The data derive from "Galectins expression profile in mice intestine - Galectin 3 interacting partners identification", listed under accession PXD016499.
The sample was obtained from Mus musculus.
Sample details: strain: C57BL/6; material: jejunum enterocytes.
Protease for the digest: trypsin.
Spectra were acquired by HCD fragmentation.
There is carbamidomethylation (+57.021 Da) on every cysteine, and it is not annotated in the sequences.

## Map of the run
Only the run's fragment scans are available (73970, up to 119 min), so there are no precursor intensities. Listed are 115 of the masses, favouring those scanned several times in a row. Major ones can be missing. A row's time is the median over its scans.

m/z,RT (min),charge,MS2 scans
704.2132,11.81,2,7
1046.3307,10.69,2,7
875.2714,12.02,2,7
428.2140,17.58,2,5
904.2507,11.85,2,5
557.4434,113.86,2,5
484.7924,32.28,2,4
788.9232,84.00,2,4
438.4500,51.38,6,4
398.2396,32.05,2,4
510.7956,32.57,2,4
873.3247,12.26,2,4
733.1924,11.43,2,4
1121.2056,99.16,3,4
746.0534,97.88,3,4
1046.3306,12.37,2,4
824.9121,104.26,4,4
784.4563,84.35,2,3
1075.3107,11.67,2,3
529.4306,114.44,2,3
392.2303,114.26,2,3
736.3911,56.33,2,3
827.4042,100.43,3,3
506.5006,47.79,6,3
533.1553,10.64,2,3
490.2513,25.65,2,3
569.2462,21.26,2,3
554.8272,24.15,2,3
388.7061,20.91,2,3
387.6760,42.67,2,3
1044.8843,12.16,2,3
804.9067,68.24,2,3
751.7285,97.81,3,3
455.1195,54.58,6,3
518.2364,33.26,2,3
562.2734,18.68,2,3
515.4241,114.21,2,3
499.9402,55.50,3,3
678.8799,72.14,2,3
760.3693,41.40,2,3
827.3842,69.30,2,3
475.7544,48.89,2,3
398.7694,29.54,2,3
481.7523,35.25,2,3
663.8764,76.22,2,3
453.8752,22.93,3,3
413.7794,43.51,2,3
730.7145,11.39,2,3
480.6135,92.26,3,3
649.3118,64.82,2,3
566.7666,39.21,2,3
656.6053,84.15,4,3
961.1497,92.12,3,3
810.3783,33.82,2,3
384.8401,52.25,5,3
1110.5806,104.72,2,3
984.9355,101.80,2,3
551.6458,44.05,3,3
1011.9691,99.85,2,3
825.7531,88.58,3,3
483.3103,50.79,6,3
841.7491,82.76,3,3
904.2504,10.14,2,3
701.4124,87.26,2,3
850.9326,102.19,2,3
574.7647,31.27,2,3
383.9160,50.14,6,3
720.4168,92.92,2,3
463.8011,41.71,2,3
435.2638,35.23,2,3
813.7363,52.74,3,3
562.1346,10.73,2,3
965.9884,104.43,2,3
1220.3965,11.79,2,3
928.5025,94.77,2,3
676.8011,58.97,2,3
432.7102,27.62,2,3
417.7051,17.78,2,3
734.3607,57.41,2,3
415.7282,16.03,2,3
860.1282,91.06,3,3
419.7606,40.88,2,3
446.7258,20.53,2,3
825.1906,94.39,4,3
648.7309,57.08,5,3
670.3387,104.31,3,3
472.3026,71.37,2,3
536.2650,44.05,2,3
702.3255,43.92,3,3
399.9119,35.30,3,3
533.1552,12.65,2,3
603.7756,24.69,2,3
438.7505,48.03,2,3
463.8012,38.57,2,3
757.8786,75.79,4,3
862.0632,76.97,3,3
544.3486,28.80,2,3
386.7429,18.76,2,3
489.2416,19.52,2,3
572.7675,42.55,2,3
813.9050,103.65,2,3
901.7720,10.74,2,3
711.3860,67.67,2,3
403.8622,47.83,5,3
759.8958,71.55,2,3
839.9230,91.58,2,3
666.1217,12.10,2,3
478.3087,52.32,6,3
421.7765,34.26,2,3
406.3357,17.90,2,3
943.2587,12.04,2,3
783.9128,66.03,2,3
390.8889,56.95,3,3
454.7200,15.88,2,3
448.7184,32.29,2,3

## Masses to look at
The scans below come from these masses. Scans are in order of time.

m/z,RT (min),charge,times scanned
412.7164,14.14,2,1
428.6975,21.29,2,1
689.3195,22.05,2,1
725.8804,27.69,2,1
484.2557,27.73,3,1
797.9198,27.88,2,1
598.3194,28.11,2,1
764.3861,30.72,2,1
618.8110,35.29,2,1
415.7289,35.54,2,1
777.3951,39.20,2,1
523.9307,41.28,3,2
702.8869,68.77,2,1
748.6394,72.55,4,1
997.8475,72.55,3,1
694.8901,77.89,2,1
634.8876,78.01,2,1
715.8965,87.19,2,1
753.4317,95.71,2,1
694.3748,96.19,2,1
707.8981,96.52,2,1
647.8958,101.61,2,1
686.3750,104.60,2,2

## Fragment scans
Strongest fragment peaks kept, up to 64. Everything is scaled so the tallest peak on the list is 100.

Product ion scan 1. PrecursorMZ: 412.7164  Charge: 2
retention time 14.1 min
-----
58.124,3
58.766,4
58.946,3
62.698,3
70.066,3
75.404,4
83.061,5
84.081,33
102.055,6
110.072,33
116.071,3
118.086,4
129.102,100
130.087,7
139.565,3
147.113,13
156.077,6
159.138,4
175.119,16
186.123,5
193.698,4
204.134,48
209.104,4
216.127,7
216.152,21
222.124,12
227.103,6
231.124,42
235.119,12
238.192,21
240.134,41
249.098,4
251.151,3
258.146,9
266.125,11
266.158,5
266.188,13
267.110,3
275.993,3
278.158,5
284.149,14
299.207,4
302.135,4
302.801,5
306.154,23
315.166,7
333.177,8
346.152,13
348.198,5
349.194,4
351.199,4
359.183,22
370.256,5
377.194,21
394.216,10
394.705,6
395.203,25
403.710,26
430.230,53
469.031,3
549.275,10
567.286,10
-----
Top hit: EKHPEGK
Match probability: 99%
Assigned peaks: [(70.066, "Imm-P"), (84.081, "Imm-K-NH3"), (102.055, "a1"), (110.072, "Imm-H"), (129.102, "y1-H2O"), (130.087, "y1-NH3"), (147.113, "y1"), (186.123, "y2-H2O"), (204.134, "y2"), (227.103, "int. PE"), (235.119, "int. HP"), (240.134, "b2-H2O"), (258.146, "b2"), (284.149, "y5 2+"), (315.166, "y3-H2O"), (333.177, "y3"), (348.198, "y6 2+"), (377.194, "b3-H2O"), (395.203, "b3"), (403.710, "precursor-H2O 2+"), (430.230, "y4"), (549.275, "y5-H2O"), (567.286, "y5")]

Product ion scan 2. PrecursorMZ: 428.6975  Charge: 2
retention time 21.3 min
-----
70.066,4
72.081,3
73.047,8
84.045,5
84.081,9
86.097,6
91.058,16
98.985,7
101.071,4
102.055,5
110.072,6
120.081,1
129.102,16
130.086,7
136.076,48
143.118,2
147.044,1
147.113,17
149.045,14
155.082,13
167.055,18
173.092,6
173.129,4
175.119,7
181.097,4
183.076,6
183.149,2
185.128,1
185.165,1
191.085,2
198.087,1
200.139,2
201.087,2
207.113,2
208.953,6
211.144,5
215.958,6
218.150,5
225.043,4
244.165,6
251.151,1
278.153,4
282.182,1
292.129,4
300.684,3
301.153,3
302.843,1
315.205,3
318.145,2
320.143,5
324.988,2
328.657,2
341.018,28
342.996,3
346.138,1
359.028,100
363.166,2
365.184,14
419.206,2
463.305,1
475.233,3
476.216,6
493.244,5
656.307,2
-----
Top hit: EAYQSMK
Match probability: 99%
Assigned peaks: [(84.045, "Imm-E-H2O"), (84.081, "Imm-K-NH3"), (101.071, "Imm-Q"), (102.055, "a1"), (129.102, "y1-H2O"), (130.086, "y1-NH3"), (136.076, "Imm-Y"), (147.113, "y1"), (173.092, "a2"), (183.076, "b2-H2O"), (201.087, "b2"), (278.153, "y2"), (320.143, "y5-NH3 2+"), (328.657, "y5 2+"), (346.138, "b3-H2O"), (363.166, "int. AYQ"), (365.184, "y3"), (475.233, "y4-H2O"), (476.216, "y4-NH3"), (493.244, "y4"), (656.307, "y5")]

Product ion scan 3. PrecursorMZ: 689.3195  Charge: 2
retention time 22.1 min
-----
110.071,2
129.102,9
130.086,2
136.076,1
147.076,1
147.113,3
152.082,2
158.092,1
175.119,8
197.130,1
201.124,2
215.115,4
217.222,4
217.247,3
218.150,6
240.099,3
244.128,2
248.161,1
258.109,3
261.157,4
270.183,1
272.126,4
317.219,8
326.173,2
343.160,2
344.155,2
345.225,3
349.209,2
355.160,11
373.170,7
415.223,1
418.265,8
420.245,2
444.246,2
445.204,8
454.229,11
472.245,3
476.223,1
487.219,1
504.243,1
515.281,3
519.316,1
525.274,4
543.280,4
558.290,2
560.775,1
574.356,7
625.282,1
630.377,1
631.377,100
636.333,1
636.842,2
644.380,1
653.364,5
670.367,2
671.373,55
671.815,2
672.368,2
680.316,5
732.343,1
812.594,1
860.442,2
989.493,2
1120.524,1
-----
Top hit: EQMEKDIQDNK
Match probability: 90%
Assigned peaks: [(129.102, "y1-H2O"), (130.086, "y1-NH3"), (147.113, "y1"), (240.099, "b2-H2O"), (244.128, "y2-NH3"), (258.109, "b2"), (261.157, "y2"), (487.219, "y4-NH3"), (504.243, "y4"), (560.775, "y9 2+"), (680.316, "precursor-H2O 2+"), (860.442, "y7"), (989.493, "y8"), (1120.524, "y9")]

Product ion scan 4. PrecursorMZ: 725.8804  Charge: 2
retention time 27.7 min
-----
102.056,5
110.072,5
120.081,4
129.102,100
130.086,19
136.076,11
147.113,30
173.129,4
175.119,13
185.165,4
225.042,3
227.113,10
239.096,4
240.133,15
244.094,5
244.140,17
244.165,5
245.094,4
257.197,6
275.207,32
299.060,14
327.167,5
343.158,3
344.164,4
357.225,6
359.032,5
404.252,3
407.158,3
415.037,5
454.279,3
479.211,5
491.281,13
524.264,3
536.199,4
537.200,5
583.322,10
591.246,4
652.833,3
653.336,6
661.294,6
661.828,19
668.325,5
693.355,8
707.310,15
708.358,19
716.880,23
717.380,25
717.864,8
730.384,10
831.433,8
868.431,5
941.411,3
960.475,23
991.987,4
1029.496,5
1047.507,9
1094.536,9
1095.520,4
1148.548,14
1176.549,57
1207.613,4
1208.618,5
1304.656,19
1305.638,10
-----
Top hit: SRLPEFTESEKK
Match probability: 99%
Assigned peaks: [(102.056, "Imm-E"), (120.081, "Imm-F"), (129.102, "y1-H2O"), (130.086, "y1-NH3"), (147.113, "y1"), (227.113, "b2-NH3"), (244.140, "b2"), (257.197, "y2-H2O"), (275.207, "y2"), (357.225, "b3"), (404.252, "y3"), (454.279, "b4"), (491.281, "y4"), (524.264, "b9 2+"), (583.322, "b5"), (652.833, "b11 2+"), (716.880, "precursor-H2O 2+"), (717.380, "precursor-H2O 2+ M+1"), (730.384, "b6"), (831.433, "b7"), (868.431, "y7"), (960.475, "b8"), (1029.496, "b9-H2O"), (1047.507, "b9"), (1094.536, "y9"), (1176.549, "b10"), (1207.613, "y10"), (1208.618, "y10 M+1"), (1304.656, "b11")]

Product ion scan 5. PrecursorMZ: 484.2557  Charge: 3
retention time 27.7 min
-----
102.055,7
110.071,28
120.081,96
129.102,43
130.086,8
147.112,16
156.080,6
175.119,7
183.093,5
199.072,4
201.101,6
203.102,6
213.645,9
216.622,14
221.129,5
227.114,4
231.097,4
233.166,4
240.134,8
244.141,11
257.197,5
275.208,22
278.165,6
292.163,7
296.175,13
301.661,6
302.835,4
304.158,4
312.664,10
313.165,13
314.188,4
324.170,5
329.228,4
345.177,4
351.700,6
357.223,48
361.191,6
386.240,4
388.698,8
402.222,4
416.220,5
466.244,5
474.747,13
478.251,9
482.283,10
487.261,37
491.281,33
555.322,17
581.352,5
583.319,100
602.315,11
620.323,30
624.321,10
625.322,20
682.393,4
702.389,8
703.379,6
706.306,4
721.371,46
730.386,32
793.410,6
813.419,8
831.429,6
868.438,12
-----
Same neutral mass as scan 4, in a different charge state and at about the same time. Recurring here: scan 4's b3, b5, b6, b7, y1, y2, y4 and y7.
Top hit: SRLPEFTESEKK
Match probability: 99%
Assigned peaks: [(102.055, "Imm-E"), (120.081, "Imm-F"), (129.102, "y1-H2O"), (130.086, "y1-NH3"), (147.112, "y1"), (203.102, "int. TE-CO"), (227.114, "b2-NH3"), (231.097, "int. TE"), (244.141, "b2"), (257.197, "y2-H2O"), (275.208, "y2"), (292.163, "b5 2+"), (301.661, "y5-H2O 2+"), (329.228, "a3"), (345.177, "int. SEK"), (357.223, "b3"), (361.191, "y6 2+"), (386.240, "y3-H2O"), (416.220, "b7 2+"), (478.251, "precursor-H2O 3+"), (491.281, "y4"), (555.322, "a5"), (583.319, "b5"), (602.315, "y5-H2O"), (620.323, "y5"), (702.389, "a6"), (721.371, "y6"), (730.386, "b6"), (813.419, "b7-H2O"), (831.429, "b7"), (868.438, "y7")]

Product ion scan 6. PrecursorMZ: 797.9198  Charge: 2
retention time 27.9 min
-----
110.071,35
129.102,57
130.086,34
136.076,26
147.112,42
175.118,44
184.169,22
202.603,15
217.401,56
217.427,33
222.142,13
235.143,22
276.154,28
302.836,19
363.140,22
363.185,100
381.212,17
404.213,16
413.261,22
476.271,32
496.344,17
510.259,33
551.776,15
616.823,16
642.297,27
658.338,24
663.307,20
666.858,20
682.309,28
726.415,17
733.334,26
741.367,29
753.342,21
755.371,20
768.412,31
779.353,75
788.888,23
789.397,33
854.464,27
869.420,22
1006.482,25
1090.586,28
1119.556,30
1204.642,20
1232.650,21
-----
Top hit: VYQNHVQHLISEK
Match probability: 99%
Assigned peaks: [(110.071, "Imm-H"), (129.102, "y1-H2O"), (130.086, "y1-NH3"), (136.076, "Imm-Y"), (147.112, "y1"), (235.143, "a2"), (276.154, "y2"), (363.185, "y3"), (476.271, "y4"), (551.776, "b9-NH3 2+"), (616.823, "b10 2+"), (642.297, "b5"), (658.338, "y11-NH3 2+"), (666.858, "y11 2+"), (726.415, "y6"), (741.367, "b6"), (789.397, "precursor-NH3 2+"), (854.464, "y7"), (869.420, "b7"), (1006.482, "b8"), (1090.586, "y9"), (1119.556, "b9"), (1204.642, "y10"), (1232.650, "b10")]

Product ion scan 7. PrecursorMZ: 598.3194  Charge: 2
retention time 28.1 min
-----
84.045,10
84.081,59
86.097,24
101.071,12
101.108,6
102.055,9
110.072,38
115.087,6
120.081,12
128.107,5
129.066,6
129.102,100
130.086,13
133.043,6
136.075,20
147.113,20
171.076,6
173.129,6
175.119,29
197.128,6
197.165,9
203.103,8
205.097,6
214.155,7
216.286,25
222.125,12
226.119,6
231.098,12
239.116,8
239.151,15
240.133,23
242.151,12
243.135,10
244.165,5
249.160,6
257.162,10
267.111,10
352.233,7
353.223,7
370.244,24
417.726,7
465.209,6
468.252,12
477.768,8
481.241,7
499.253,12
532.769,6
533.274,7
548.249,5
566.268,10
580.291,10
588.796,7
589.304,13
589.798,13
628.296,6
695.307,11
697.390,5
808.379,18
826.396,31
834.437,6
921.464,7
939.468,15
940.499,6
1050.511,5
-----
Top hit: KQLPTEHTEL
Match probability: 99%
Assigned peaks: [(84.045, "Imm-E-H2O"), (84.081, "Imm-K-NH3"), (86.097, "Imm-L/I"), (101.071, "Imm-Q"), (101.108, "a1"), (102.055, "Imm-E"), (110.072, "Imm-H"), (239.151, "b2-H2O"), (240.133, "b2-NH3"), (243.135, "y2-H2O"), (257.162, "b2"), (352.233, "b3-H2O"), (353.223, "b3-NH3"), (370.244, "b3"), (417.726, "b7 2+"), (465.209, "int. PTEH"), (468.252, "b8 2+"), (481.241, "y4-H2O"), (499.253, "y4"), (532.769, "b9 2+"), (533.274, "b9 2+ M+1"), (589.304, "precursor-H2O 2+"), (589.798, "precursor-NH3 2+"), (628.296, "y5"), (697.390, "b6"), (808.379, "y7-H2O"), (826.396, "y7"), (834.437, "b7"), (921.464, "y8-H2O"), (939.468, "y8"), (1050.511, "y9-NH3")]

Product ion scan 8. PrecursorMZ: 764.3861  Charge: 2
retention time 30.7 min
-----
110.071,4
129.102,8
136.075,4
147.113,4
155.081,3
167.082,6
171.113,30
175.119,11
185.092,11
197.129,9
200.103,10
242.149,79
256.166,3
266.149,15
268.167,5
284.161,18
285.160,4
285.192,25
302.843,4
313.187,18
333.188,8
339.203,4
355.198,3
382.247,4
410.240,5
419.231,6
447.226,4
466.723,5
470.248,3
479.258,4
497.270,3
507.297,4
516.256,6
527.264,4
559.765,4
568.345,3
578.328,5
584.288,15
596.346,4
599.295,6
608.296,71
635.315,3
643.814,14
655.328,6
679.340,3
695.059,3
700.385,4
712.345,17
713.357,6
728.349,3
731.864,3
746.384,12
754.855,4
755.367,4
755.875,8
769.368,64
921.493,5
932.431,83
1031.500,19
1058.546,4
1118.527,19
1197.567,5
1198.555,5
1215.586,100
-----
Top hit: LGAAPSVYGGAGGHGTR
Match probability: 99%
Assigned peaks: [(110.071, "Imm-H"), (136.075, "Imm-Y"), (167.082, "int. PS-H2O"), (171.113, "b2"), (175.119, "y1"), (185.092, "int. PS"), (200.103, "int. GAA"), (242.149, "b3"), (266.149, "int. PSV-H2O"), (284.161, "int. PSV"), (285.192, "a4"), (313.187, "b4"), (333.188, "y3"), (355.198, "int. APSV"), (382.247, "a5"), (410.240, "b5"), (447.226, "int. PSVY"), (466.723, "y10 2+"), (470.248, "y4"), (479.258, "b6-H2O"), (497.270, "b6"), (516.256, "y11 2+"), (527.264, "y5"), (559.765, "y12 2+"), (568.345, "a7"), (578.328, "b7-H2O"), (584.288, "y6"), (596.346, "b7"), (599.295, "y13-H2O 2+"), (608.296, "y13 2+"), (643.814, "y14 2+"), (655.328, "y7"), (679.340, "y15 2+"), (712.345, "y8"), (755.875, "precursor-NH3 2+"), (769.368, "y9"), (932.431, "y10"), (1031.500, "y11"), (1118.527, "y12"), (1197.567, "y13-H2O"), (1198.555, "y13-NH3"), (1215.586, "y13")]

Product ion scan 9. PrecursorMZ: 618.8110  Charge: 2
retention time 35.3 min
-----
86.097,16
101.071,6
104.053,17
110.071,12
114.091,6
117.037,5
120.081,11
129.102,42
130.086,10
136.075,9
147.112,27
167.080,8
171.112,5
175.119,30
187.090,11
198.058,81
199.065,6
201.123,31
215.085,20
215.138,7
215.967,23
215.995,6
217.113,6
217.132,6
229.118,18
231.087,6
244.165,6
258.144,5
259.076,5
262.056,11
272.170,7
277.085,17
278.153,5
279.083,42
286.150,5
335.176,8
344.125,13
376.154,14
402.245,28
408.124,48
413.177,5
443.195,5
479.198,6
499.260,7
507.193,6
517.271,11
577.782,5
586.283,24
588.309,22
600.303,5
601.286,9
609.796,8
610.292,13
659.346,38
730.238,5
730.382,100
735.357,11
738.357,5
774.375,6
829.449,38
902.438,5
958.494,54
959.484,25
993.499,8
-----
Top hit: [Acetyl]-RNSVFQQGMK
Match probability: 25%
Could also be: something unlisted, 75%
Assigned peaks: [(101.071, "Imm-Q"), (104.053, "Imm-M"), (120.081, "Imm-F"), (129.102, "y1-H2O"), (130.086, "y1-NH3"), (147.112, "y1"), (278.153, "y2"), (335.176, "y3"), (499.260, "b4"), (609.796, "precursor-H2O 2+"), (610.292, "precursor-NH3 2+"), (738.357, "y6"), (774.375, "b6"), (902.438, "b7"), (959.484, "b8")]

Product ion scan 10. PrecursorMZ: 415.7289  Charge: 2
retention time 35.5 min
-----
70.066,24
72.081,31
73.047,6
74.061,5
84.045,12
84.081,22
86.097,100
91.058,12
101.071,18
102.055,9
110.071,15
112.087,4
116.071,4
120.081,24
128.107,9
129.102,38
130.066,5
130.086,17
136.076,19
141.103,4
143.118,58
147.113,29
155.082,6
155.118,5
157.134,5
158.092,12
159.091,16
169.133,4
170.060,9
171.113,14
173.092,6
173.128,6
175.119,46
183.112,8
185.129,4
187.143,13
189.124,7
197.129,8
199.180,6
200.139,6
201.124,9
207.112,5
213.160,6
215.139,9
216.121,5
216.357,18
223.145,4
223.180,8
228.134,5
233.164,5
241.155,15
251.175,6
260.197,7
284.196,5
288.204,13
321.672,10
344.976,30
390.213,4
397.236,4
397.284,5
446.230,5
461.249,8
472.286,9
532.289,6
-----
Top hit: GLQAAGWK
Match probability: 98%
Assigned peaks: [(84.045, "Imm-Q-NH3"), (84.081, "Imm-K-NH3"), (86.097, "Imm-L/I"), (101.071, "Imm-Q"), (129.102, "y1-H2O"), (130.086, "y1-NH3"), (143.118, "a2"), (147.113, "y1"), (159.091, "Imm-W"), (171.113, "b2"), (390.213, "y3"), (461.249, "y4"), (532.289, "y5")]

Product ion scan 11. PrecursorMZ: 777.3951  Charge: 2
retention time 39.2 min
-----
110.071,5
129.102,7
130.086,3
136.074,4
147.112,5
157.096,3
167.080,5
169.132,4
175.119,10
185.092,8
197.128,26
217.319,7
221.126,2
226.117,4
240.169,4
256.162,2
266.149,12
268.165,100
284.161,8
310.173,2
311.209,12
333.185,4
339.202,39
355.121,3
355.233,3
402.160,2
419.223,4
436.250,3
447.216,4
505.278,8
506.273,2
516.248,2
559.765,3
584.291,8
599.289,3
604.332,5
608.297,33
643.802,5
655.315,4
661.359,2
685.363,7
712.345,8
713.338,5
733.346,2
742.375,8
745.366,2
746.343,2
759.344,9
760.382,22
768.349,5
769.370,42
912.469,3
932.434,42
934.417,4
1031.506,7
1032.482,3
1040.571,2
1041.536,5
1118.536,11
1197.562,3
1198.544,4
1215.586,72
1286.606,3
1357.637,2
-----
Compared with scan 8, the neutral mass is about 26.02 Da heavier. The peaks in common include that scan's y9, y10, y11, y11 2+, y12, y12 2+, y13 and y13 2+. Shifted by that mass: scan 8's b2 to 197.128, b3 to 268.165, b4 to 339.202, b5 to 436.250.
Top hit: [Delta:H(2)C(2)]-LGAAPSVYGGAGGHGTR
Match probability: 90%
Assigned peaks: [(110.071, "Imm-H"), (136.074, "Imm-Y"), (157.096, "int. PS-CO"), (167.080, "int. PS-H2O"), (169.132, "a2"), (175.119, "y1"), (185.092, "int. PS"), (197.128, "b2"), (240.169, "a3"), (266.149, "int. PSV-H2O"), (268.165, "b3"), (284.161, "int. PSV"), (311.209, "a4"), (333.185, "y3"), (339.202, "b4"), (436.250, "b5"), (505.278, "b6-H2O"), (516.248, "y11 2+"), (559.765, "y12 2+"), (584.291, "y6"), (599.289, "y13-H2O 2+"), (608.297, "y13 2+"), (655.315, "y7"), (712.345, "y8"), (769.370, "y9"), (932.434, "y10"), (1031.506, "y11"), (1118.536, "y12"), (1197.562, "y13-H2O"), (1198.544, "y13-NH3"), (1215.586, "y13"), (1286.606, "y14"), (1357.637, "y15")]

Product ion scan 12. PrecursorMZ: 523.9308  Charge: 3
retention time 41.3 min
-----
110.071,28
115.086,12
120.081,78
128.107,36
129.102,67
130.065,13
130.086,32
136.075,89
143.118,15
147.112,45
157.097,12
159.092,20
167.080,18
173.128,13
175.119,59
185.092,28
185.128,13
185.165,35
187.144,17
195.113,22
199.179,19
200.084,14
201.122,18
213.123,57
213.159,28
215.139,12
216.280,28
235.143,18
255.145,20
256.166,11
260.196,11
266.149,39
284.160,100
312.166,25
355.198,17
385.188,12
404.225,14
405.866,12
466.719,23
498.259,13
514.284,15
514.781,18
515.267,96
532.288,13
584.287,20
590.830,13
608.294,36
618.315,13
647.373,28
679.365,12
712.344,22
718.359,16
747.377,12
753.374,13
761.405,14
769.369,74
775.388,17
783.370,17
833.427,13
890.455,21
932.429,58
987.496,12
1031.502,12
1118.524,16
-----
Relative to scan 8, this peptide measures about 42.01 Da heavier. The peaks in common include that scan's y6, y8, y9, y10, y10 2+, y11, y12 and y13 2+. Shifted by that mass: that scan's b2 to 213.123, b3 to 284.160, b4 to 355.198.
Top hit: [Acetyl]-LGAAPSVYGGAGGHGTR
Match probability: 80%
Could also be: something unlisted, 20%
Assigned peaks: [(110.071, "Imm-H"), (128.107, "a1"), (136.075, "Imm-Y"), (157.097, "int. PS-CO"), (167.080, "int. PS-H2O"), (175.119, "y1"), (185.092, "int. PS"), (185.128, "a2"), (195.113, "b2-H2O"), (213.123, "b2"), (256.166, "a3"), (266.149, "b3-H2O"), (284.160, "b3"), (355.198, "b4"), (385.188, "y9 2+"), (466.719, "y10 2+"), (584.287, "y6"), (608.294, "y13 2+"), (712.344, "y8"), (769.369, "y9"), (932.429, "y10"), (1031.502, "y11"), (1118.524, "y12")]

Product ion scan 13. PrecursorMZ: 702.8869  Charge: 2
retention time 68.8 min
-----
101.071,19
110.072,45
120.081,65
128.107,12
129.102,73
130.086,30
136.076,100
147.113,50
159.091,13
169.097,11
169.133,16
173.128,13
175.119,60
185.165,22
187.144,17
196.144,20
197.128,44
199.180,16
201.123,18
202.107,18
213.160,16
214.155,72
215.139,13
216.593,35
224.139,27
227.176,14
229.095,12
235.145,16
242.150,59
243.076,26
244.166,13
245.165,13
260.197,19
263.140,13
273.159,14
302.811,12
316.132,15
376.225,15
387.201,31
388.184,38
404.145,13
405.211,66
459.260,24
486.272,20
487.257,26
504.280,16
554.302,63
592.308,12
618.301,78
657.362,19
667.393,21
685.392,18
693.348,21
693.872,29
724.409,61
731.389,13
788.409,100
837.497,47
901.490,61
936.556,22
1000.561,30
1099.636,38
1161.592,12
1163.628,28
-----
Top hit: QLYVLGLPAM[Oxidation]QR
Match probability: 99%
Assigned peaks: [(101.071, "a1"), (136.076, "Imm-Y"), (169.097, "int. PA"), (175.119, "y1"), (185.165, "int. VL-CO"), (213.160, "int. VL"), (214.155, "a2"), (224.139, "b2-H2O"), (235.145, "int. YV-CO"), (242.150, "b2"), (263.140, "int. YV"), (316.132, "int. PAM[Oxidation]"), (376.225, "int. LYV"), (387.201, "b3-H2O"), (388.184, "b3-NH3"), (405.211, "b3"), (486.272, "b4-H2O"), (487.257, "b4-NH3"), (504.280, "b4"), (554.302, "y5-CH4SO"), (618.301, "y5"), (657.362, "b6-NH3"), (724.409, "y7-CH4SO"), (731.389, "y6"), (788.409, "y7"), (837.497, "y8-CH4SO"), (901.490, "y8"), (936.556, "y9-CH4SO"), (1000.561, "y9"), (1163.628, "y10")]

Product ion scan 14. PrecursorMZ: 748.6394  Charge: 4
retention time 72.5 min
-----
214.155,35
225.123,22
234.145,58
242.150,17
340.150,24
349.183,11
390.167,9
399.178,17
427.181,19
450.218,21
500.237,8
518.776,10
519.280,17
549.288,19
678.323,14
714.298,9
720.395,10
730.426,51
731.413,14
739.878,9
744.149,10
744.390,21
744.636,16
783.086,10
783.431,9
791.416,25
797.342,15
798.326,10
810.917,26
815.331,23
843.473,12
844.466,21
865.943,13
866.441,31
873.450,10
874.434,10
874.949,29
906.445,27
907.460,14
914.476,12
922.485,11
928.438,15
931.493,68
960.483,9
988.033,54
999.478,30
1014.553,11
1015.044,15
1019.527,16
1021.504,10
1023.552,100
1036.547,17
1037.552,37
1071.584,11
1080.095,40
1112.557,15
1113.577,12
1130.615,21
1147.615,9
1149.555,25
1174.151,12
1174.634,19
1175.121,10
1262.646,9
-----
Top hit: QLDSSNSTIAILQTEKDKLDLEVTDSK
Match probability: 99%
Assigned peaks: [(214.155, "a2"), (225.123, "b2-NH3"), (234.145, "y2"), (242.150, "b2"), (340.150, "b3-NH3"), (427.181, "b4-NH3"), (450.218, "y4"), (549.288, "y5"), (678.323, "y6"), (714.298, "b7-H2O"), (720.395, "y19 3+"), (744.390, "precursor-NH3 4+"), (744.636, "precursor-NH3 4+ M+1"), (783.086, "y21 3+"), (791.416, "y7"), (810.917, "y14 2+"), (865.943, "y15-H2O 2+"), (866.441, "y15-NH3 2+"), (874.949, "y15 2+"), (906.445, "y8"), (922.485, "y16-H2O 2+"), (928.438, "b9-H2O"), (931.493, "y16 2+"), (988.033, "y17 2+"), (999.478, "b10-H2O"), (1014.553, "y18-H2O 2+"), (1015.044, "y18-NH3 2+"), (1019.527, "y9"), (1023.552, "y18 2+"), (1071.584, "y19-NH3 2+"), (1080.095, "y19 2+"), (1112.557, "b11-H2O"), (1130.615, "y20 2+"), (1147.615, "y10"), (1262.646, "y11")]

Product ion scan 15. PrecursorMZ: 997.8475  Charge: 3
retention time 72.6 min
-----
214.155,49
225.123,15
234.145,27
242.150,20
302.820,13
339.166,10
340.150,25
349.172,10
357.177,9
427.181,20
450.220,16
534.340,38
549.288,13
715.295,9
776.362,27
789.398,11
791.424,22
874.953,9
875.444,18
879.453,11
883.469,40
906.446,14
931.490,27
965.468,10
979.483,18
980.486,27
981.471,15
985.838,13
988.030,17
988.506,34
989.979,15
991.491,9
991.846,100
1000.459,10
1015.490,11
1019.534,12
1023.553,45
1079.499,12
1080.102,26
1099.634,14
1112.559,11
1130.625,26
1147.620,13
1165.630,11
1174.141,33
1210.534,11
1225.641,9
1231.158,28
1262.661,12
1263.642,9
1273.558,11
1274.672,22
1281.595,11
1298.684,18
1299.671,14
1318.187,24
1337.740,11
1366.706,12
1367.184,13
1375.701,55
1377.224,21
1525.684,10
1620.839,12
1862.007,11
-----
The same neutral mass as scan 14, at another charge and at about the same time. Recurring here: scan 14's y10, y11, y15 2+, y16 2+, y17 2+, y18 2+, y19 2+ and y20 2+.
Top hit: QLDSSNSTIAILQTEKDKLDLEVTDSK
Match probability: 99%
Assigned peaks: [(214.155, "a2"), (225.123, "b2-NH3"), (234.145, "y2"), (242.150, "b2"), (339.166, "b3-H2O"), (340.150, "b3-NH3"), (349.172, "y3"), (357.177, "b3"), (427.181, "b4-NH3"), (450.220, "y4"), (549.288, "y5"), (715.295, "b7-NH3"), (791.424, "y7"), (874.953, "y15 2+"), (906.446, "y8"), (931.490, "y16 2+"), (988.030, "y17 2+"), (991.846, "precursor-H2O 3+"), (1000.459, "b10-NH3"), (1019.534, "y9"), (1023.553, "y18 2+"), (1080.102, "y19 2+"), (1112.559, "b11-H2O"), (1130.625, "y20 2+"), (1147.620, "y10"), (1165.630, "y21-NH3 2+"), (1174.141, "y21 2+"), (1225.641, "b12-H2O"), (1231.158, "y22 2+"), (1262.661, "y11"), (1274.672, "y23 2+"), (1318.187, "y24 2+"), (1366.706, "y25-H2O 2+"), (1367.184, "y25-NH3 2+"), (1375.701, "y25 2+"), (1620.839, "y14")]

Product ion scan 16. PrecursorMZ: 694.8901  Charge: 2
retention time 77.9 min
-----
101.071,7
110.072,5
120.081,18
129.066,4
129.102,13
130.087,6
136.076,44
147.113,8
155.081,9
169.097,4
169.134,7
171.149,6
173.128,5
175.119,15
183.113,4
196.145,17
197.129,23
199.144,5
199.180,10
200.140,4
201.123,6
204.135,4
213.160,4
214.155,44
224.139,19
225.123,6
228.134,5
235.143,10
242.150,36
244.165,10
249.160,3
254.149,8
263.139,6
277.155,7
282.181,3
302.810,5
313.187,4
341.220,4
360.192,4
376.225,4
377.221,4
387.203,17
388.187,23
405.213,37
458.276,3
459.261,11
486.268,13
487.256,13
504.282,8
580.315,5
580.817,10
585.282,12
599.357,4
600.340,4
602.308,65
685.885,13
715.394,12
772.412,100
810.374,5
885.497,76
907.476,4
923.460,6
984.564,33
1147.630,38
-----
Relative to scan 13, this peptide measures about 15.99 Da lighter. Shared peaks include scan 13's b2, b3, b4 and y1. Moved by the same mass: scan 13's y5 to 602.308, y6 to 715.394, y7 to 772.412, y8 to 885.497, y9 to 984.564.
Top hit: QLYVLGLPAMQR
Match probability: 99%
Assigned peaks: [(101.071, "a1"), (136.076, "Imm-Y"), (169.097, "int. PA"), (175.119, "y1"), (213.160, "int. VL"), (214.155, "a2"), (224.139, "b2-H2O"), (225.123, "b2-NH3"), (235.143, "int. YV-CO"), (242.150, "b2"), (249.160, "int. LY-CO"), (263.139, "int. YV"), (277.155, "int. LY"), (282.181, "int. LPA"), (376.225, "int. LYV"), (377.221, "a3"), (387.203, "b3-H2O"), (388.187, "b3-NH3"), (405.213, "b3"), (486.268, "b4-H2O"), (487.256, "b4-NH3"), (504.282, "b4"), (585.282, "y5-NH3"), (599.357, "b5-H2O"), (600.340, "b5-NH3"), (602.308, "y5"), (685.885, "precursor-H2O 2+"), (715.394, "y6"), (772.412, "y7"), (885.497, "y8"), (984.564, "y9"), (1147.630, "y10")]

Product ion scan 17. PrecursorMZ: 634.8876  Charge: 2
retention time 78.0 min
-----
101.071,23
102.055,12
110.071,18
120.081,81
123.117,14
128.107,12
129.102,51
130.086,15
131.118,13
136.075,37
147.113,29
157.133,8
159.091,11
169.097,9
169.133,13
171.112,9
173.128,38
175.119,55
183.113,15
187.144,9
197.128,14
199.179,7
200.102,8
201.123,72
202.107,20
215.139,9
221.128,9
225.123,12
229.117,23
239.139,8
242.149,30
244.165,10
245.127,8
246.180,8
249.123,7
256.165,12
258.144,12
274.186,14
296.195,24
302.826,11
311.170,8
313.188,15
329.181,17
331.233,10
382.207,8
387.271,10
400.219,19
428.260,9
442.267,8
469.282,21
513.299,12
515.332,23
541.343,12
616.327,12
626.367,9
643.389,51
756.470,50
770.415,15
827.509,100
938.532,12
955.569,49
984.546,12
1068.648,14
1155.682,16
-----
Top hit: ISLQAIQQLVR
Match probability: 99%
Assigned peaks: [(101.071, "Imm-Q"), (173.128, "a2"), (175.119, "y1"), (183.113, "b2-H2O"), (200.102, "int. QA"), (201.123, "b2"), (242.149, "int. LQ"), (274.186, "y2"), (296.195, "b3-H2O"), (311.170, "int. SLQ-H2O"), (313.188, "int. LQA"), (329.181, "int. SLQ"), (387.271, "y3"), (400.219, "int. SLQA"), (442.267, "b4"), (513.299, "b5"), (515.332, "y4"), (626.367, "precursor-NH3 2+"), (643.389, "y5"), (756.470, "y6"), (827.509, "y7"), (938.532, "y8-NH3"), (955.569, "y8"), (1068.648, "y9"), (1155.682, "y10")]

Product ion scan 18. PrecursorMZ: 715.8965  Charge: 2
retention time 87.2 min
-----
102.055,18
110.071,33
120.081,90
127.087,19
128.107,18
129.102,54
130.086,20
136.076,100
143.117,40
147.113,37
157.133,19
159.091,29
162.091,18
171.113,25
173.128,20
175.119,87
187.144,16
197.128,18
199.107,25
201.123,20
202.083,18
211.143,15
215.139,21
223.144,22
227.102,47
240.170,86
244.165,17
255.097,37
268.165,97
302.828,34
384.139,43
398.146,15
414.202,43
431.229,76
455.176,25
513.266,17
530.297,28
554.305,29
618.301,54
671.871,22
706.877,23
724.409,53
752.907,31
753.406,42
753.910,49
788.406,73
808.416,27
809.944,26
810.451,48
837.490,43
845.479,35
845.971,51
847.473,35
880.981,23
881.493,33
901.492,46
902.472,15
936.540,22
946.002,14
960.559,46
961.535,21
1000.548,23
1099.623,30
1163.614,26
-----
Against scan 13, the neutral mass is about 26.02 Da heavier. The peaks in common include that scan's y1, y5, y7, y8 and y10. Shifted by that mass: that scan's b2 to 268.165, b3 to 431.229, b4 to 530.297.
Top hit: [Delta:H(2)C(2)]-QLYVLGLPAM[Oxidation]QR
Match probability: 80%
Could also be: something unlisted, 20%
Assigned peaks: [(127.087, "a1"), (136.076, "Imm-Y"), (175.119, "y1"), (240.170, "a2"), (268.165, "b2"), (414.202, "b3-NH3"), (431.229, "b3"), (513.266, "b4-NH3"), (530.297, "b4"), (554.305, "y5-CH4SO"), (618.301, "y5"), (724.409, "y7-CH4SO"), (788.406, "y7"), (837.490, "y8-CH4SO"), (901.492, "y8"), (1099.623, "y10-CH4SO"), (1163.614, "y10")]

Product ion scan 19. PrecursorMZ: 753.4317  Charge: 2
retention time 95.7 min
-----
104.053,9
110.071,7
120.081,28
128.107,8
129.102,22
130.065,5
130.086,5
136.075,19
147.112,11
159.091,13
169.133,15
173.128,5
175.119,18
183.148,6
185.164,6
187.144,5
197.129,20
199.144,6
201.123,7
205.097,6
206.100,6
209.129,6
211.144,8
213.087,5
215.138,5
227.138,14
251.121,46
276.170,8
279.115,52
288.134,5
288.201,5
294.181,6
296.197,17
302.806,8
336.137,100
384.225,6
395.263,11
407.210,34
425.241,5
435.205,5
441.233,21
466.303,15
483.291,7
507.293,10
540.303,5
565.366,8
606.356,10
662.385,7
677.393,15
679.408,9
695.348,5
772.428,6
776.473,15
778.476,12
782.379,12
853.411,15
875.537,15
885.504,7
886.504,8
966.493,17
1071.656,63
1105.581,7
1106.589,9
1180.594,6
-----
Top hit: MFGVPVVVAVNVFK
Match probability: 99%
Assigned peaks: [(104.053, "Imm-M"), (120.081, "Imm-F"), (129.102, "y1-H2O"), (130.086, "y1-NH3"), (147.112, "y1"), (169.133, "int. VP-CO"), (197.129, "int. VP"), (199.144, "int. VV"), (205.097, "int. FG"), (251.121, "a2"), (276.170, "y2-H2O"), (279.115, "b2"), (294.181, "y2"), (296.197, "int. VPV"), (336.137, "b3"), (384.225, "int. VAVN"), (395.263, "int. VPVV"), (407.210, "a4"), (435.205, "b4"), (466.303, "int. PVVVA"), (507.293, "y4"), (565.366, "int. PVVVAV"), (606.356, "y5"), (677.393, "y6"), (776.473, "y7"), (875.537, "y8"), (1071.656, "y10")]

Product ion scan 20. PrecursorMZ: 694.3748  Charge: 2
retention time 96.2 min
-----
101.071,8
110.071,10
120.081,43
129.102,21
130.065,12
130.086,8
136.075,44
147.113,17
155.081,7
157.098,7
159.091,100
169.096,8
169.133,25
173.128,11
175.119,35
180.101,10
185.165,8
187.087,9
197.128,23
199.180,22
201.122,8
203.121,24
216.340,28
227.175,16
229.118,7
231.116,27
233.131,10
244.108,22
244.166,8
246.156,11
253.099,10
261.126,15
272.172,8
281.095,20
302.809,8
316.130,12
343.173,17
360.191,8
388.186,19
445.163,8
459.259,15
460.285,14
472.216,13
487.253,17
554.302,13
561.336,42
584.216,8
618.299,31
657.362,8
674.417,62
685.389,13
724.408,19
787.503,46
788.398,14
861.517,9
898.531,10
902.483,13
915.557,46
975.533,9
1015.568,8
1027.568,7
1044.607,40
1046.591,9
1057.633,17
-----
Compared with scan 13, the neutral mass is about 17.02 Da lighter. The peaks in common include scan 13's y1, y5 and y7. Moved by the same mass: scan 13's b3 to 388.186, b4 to 487.253.
Top hit: [Gln->pyro-Glu]-QLYVLGLPAM[Oxidation]QR
Match probability: 98%
Assigned peaks: [(101.071, "Imm-Q"), (136.075, "Imm-Y"), (175.119, "y1"), (197.128, "a2"), (360.191, "a3"), (388.186, "b3"), (459.259, "a4"), (487.253, "b4"), (554.302, "y5-CH4SO"), (618.299, "y5"), (657.362, "b6"), (724.408, "y7-CH4SO"), (788.398, "y7")]

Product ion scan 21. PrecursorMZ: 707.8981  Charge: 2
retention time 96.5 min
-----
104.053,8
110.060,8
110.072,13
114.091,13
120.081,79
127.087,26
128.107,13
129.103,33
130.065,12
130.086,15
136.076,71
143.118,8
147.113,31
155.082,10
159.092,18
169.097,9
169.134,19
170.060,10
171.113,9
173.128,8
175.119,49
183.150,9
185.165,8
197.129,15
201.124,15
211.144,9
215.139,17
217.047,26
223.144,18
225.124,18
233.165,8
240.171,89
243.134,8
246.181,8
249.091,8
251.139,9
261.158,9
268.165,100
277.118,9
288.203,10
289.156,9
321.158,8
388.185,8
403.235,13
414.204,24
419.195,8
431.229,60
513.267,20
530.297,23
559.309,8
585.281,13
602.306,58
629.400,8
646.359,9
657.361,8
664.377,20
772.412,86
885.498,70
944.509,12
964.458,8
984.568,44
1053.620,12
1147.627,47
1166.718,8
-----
Against scan 16, this peptide measures about 26.02 Da heavier. The peaks in common include that scan's y1, y5, y7, y8, y9 and y10. Shifted by that mass: scan 16's b2 to 268.165, b3 to 431.229, b4 to 530.297.
Top hit: [Delta:H(2)C(2)]-QLYVLGLPAMQR
Match probability: 85%
Could also be: something unlisted, 15%
Assigned peaks: [(104.053, "Imm-M"), (127.087, "a1"), (136.076, "Imm-Y"), (143.118, "int. LG-CO"), (155.082, "b1"), (169.097, "int. PA"), (171.113, "int. LG"), (175.119, "y1"), (183.150, "int. LP-CO"), (211.144, "int. LP"), (240.171, "a2"), (251.139, "b2-NH3"), (268.165, "b2"), (403.235, "a3"), (414.204, "b3-NH3"), (431.229, "b3"), (513.267, "b4-NH3"), (530.297, "b4"), (585.281, "y5-NH3"), (602.306, "y5"), (772.412, "y7"), (885.498, "y8"), (984.568, "y9"), (1147.627, "y10")]

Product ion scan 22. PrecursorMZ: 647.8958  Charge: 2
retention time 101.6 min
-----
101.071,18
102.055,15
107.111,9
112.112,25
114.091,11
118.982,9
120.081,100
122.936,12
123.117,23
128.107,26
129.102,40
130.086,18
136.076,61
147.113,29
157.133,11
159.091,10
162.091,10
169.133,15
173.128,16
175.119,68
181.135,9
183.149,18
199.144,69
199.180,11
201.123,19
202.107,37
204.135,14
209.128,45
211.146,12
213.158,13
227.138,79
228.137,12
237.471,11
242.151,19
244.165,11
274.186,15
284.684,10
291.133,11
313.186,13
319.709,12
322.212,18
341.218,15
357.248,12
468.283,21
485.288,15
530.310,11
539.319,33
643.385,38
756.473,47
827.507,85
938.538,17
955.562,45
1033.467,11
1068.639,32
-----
Compared with scan 17, this peptide measures about 26.02 Da heavier. The peaks in common include that scan's y1, y2, y5, y6, y7, y8 and y9. Moved by the same mass: that scan's b2 to 227.138, b4 to 468.283, b5 to 539.319.
Top hit: [Delta:H(2)C(2)]-ISLQAIQQLVR
Match probability: 85%
Could also be: something unlisted, 15%
Assigned peaks: [(101.071, "Imm-Q"), (112.112, "a1"), (173.128, "int. SL-CO"), (175.119, "y1"), (199.144, "a2"), (201.123, "int. SL"), (209.128, "b2-H2O"), (213.158, "int. LV"), (227.138, "b2"), (242.151, "int. LQ"), (274.186, "y2"), (313.186, "int. LQA"), (322.212, "b3-H2O"), (341.218, "int. QLV"), (468.283, "b4"), (539.319, "b5"), (643.385, "y5"), (756.473, "y6"), (827.507, "y7"), (938.538, "y8-NH3"), (955.562, "y8"), (1068.639, "y9")]

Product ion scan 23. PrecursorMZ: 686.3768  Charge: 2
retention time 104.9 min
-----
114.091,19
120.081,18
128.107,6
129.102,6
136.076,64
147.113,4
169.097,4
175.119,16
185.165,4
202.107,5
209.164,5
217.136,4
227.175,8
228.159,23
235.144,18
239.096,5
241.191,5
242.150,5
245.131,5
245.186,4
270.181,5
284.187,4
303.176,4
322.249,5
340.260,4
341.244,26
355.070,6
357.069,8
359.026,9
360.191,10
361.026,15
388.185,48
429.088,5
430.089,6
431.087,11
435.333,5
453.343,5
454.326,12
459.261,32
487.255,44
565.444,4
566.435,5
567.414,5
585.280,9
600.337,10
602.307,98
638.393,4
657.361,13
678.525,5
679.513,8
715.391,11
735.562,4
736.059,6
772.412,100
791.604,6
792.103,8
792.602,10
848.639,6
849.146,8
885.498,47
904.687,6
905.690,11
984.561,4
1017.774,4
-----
Compared with scan 20, this peptide measures about 16.00 Da lighter. Shared peaks include scan 20's b3, b4, b6 and y1. Moved by the same mass: scan 20's y5 to 602.307, y7 to 772.412.
Top hit: [Gln->pyro-Glu]-QLYVLGLPAMQR
Match probability: 99%
Assigned peaks: [(136.076, "Imm-Y"), (169.097, "int. PA"), (175.119, "y1"), (270.181, "int. VLG"), (303.176, "y2"), (360.191, "a3"), (388.185, "b3"), (459.261, "a4"), (487.255, "b4"), (585.280, "y5-NH3"), (600.337, "b5"), (602.307, "y5"), (657.361, "b6"), (715.391, "y6"), (772.412, "y7"), (885.498, "y8"), (984.561, "y9")]

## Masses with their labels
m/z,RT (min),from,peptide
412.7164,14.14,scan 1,EKHPEGK
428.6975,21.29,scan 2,EAYQSMK
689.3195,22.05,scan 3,EQMEKDIQDNK
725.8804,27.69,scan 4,SRLPEFTESEKK
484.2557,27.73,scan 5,SRLPEFTESEKK
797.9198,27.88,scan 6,VYQNHVQHLISEK
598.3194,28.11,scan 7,KQLPTEHTEL
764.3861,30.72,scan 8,LGAAPSVYGGAGGHGTR
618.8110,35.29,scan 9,[Acetyl]-RNSVFQQGMK (only a guess)
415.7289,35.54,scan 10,GLQAAGWK
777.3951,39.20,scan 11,[Delta:H(2)C(2)]-LGAAPSVYGGAGGHGTR
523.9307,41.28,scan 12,[Acetyl]-LGAAPSVYGGAGGHGTR (uncertain)
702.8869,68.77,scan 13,QLYVLGLPAM[Oxidation]QR
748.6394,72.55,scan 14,QLDSSNSTIAILQTEKDKLDLEVTDSK
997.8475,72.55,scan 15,QLDSSNSTIAILQTEKDKLDLEVTDSK
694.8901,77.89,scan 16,QLYVLGLPAMQR
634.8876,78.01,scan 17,ISLQAIQQLVR
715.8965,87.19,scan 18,[Delta:H(2)C(2)]-QLYVLGLPAM[Oxidation]QR (uncertain)
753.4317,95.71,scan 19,MFGVPVVVAVNVFK
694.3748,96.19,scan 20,[Gln->pyro-Glu]-QLYVLGLPAM[Oxidation]QR
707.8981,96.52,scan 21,[Delta:H(2)C(2)]-QLYVLGLPAMQR
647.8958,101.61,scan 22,[Delta:H(2)C(2)]-ISLQAIQQLVR
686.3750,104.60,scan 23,[Gln->pyro-Glu]-QLYVLGLPAMQR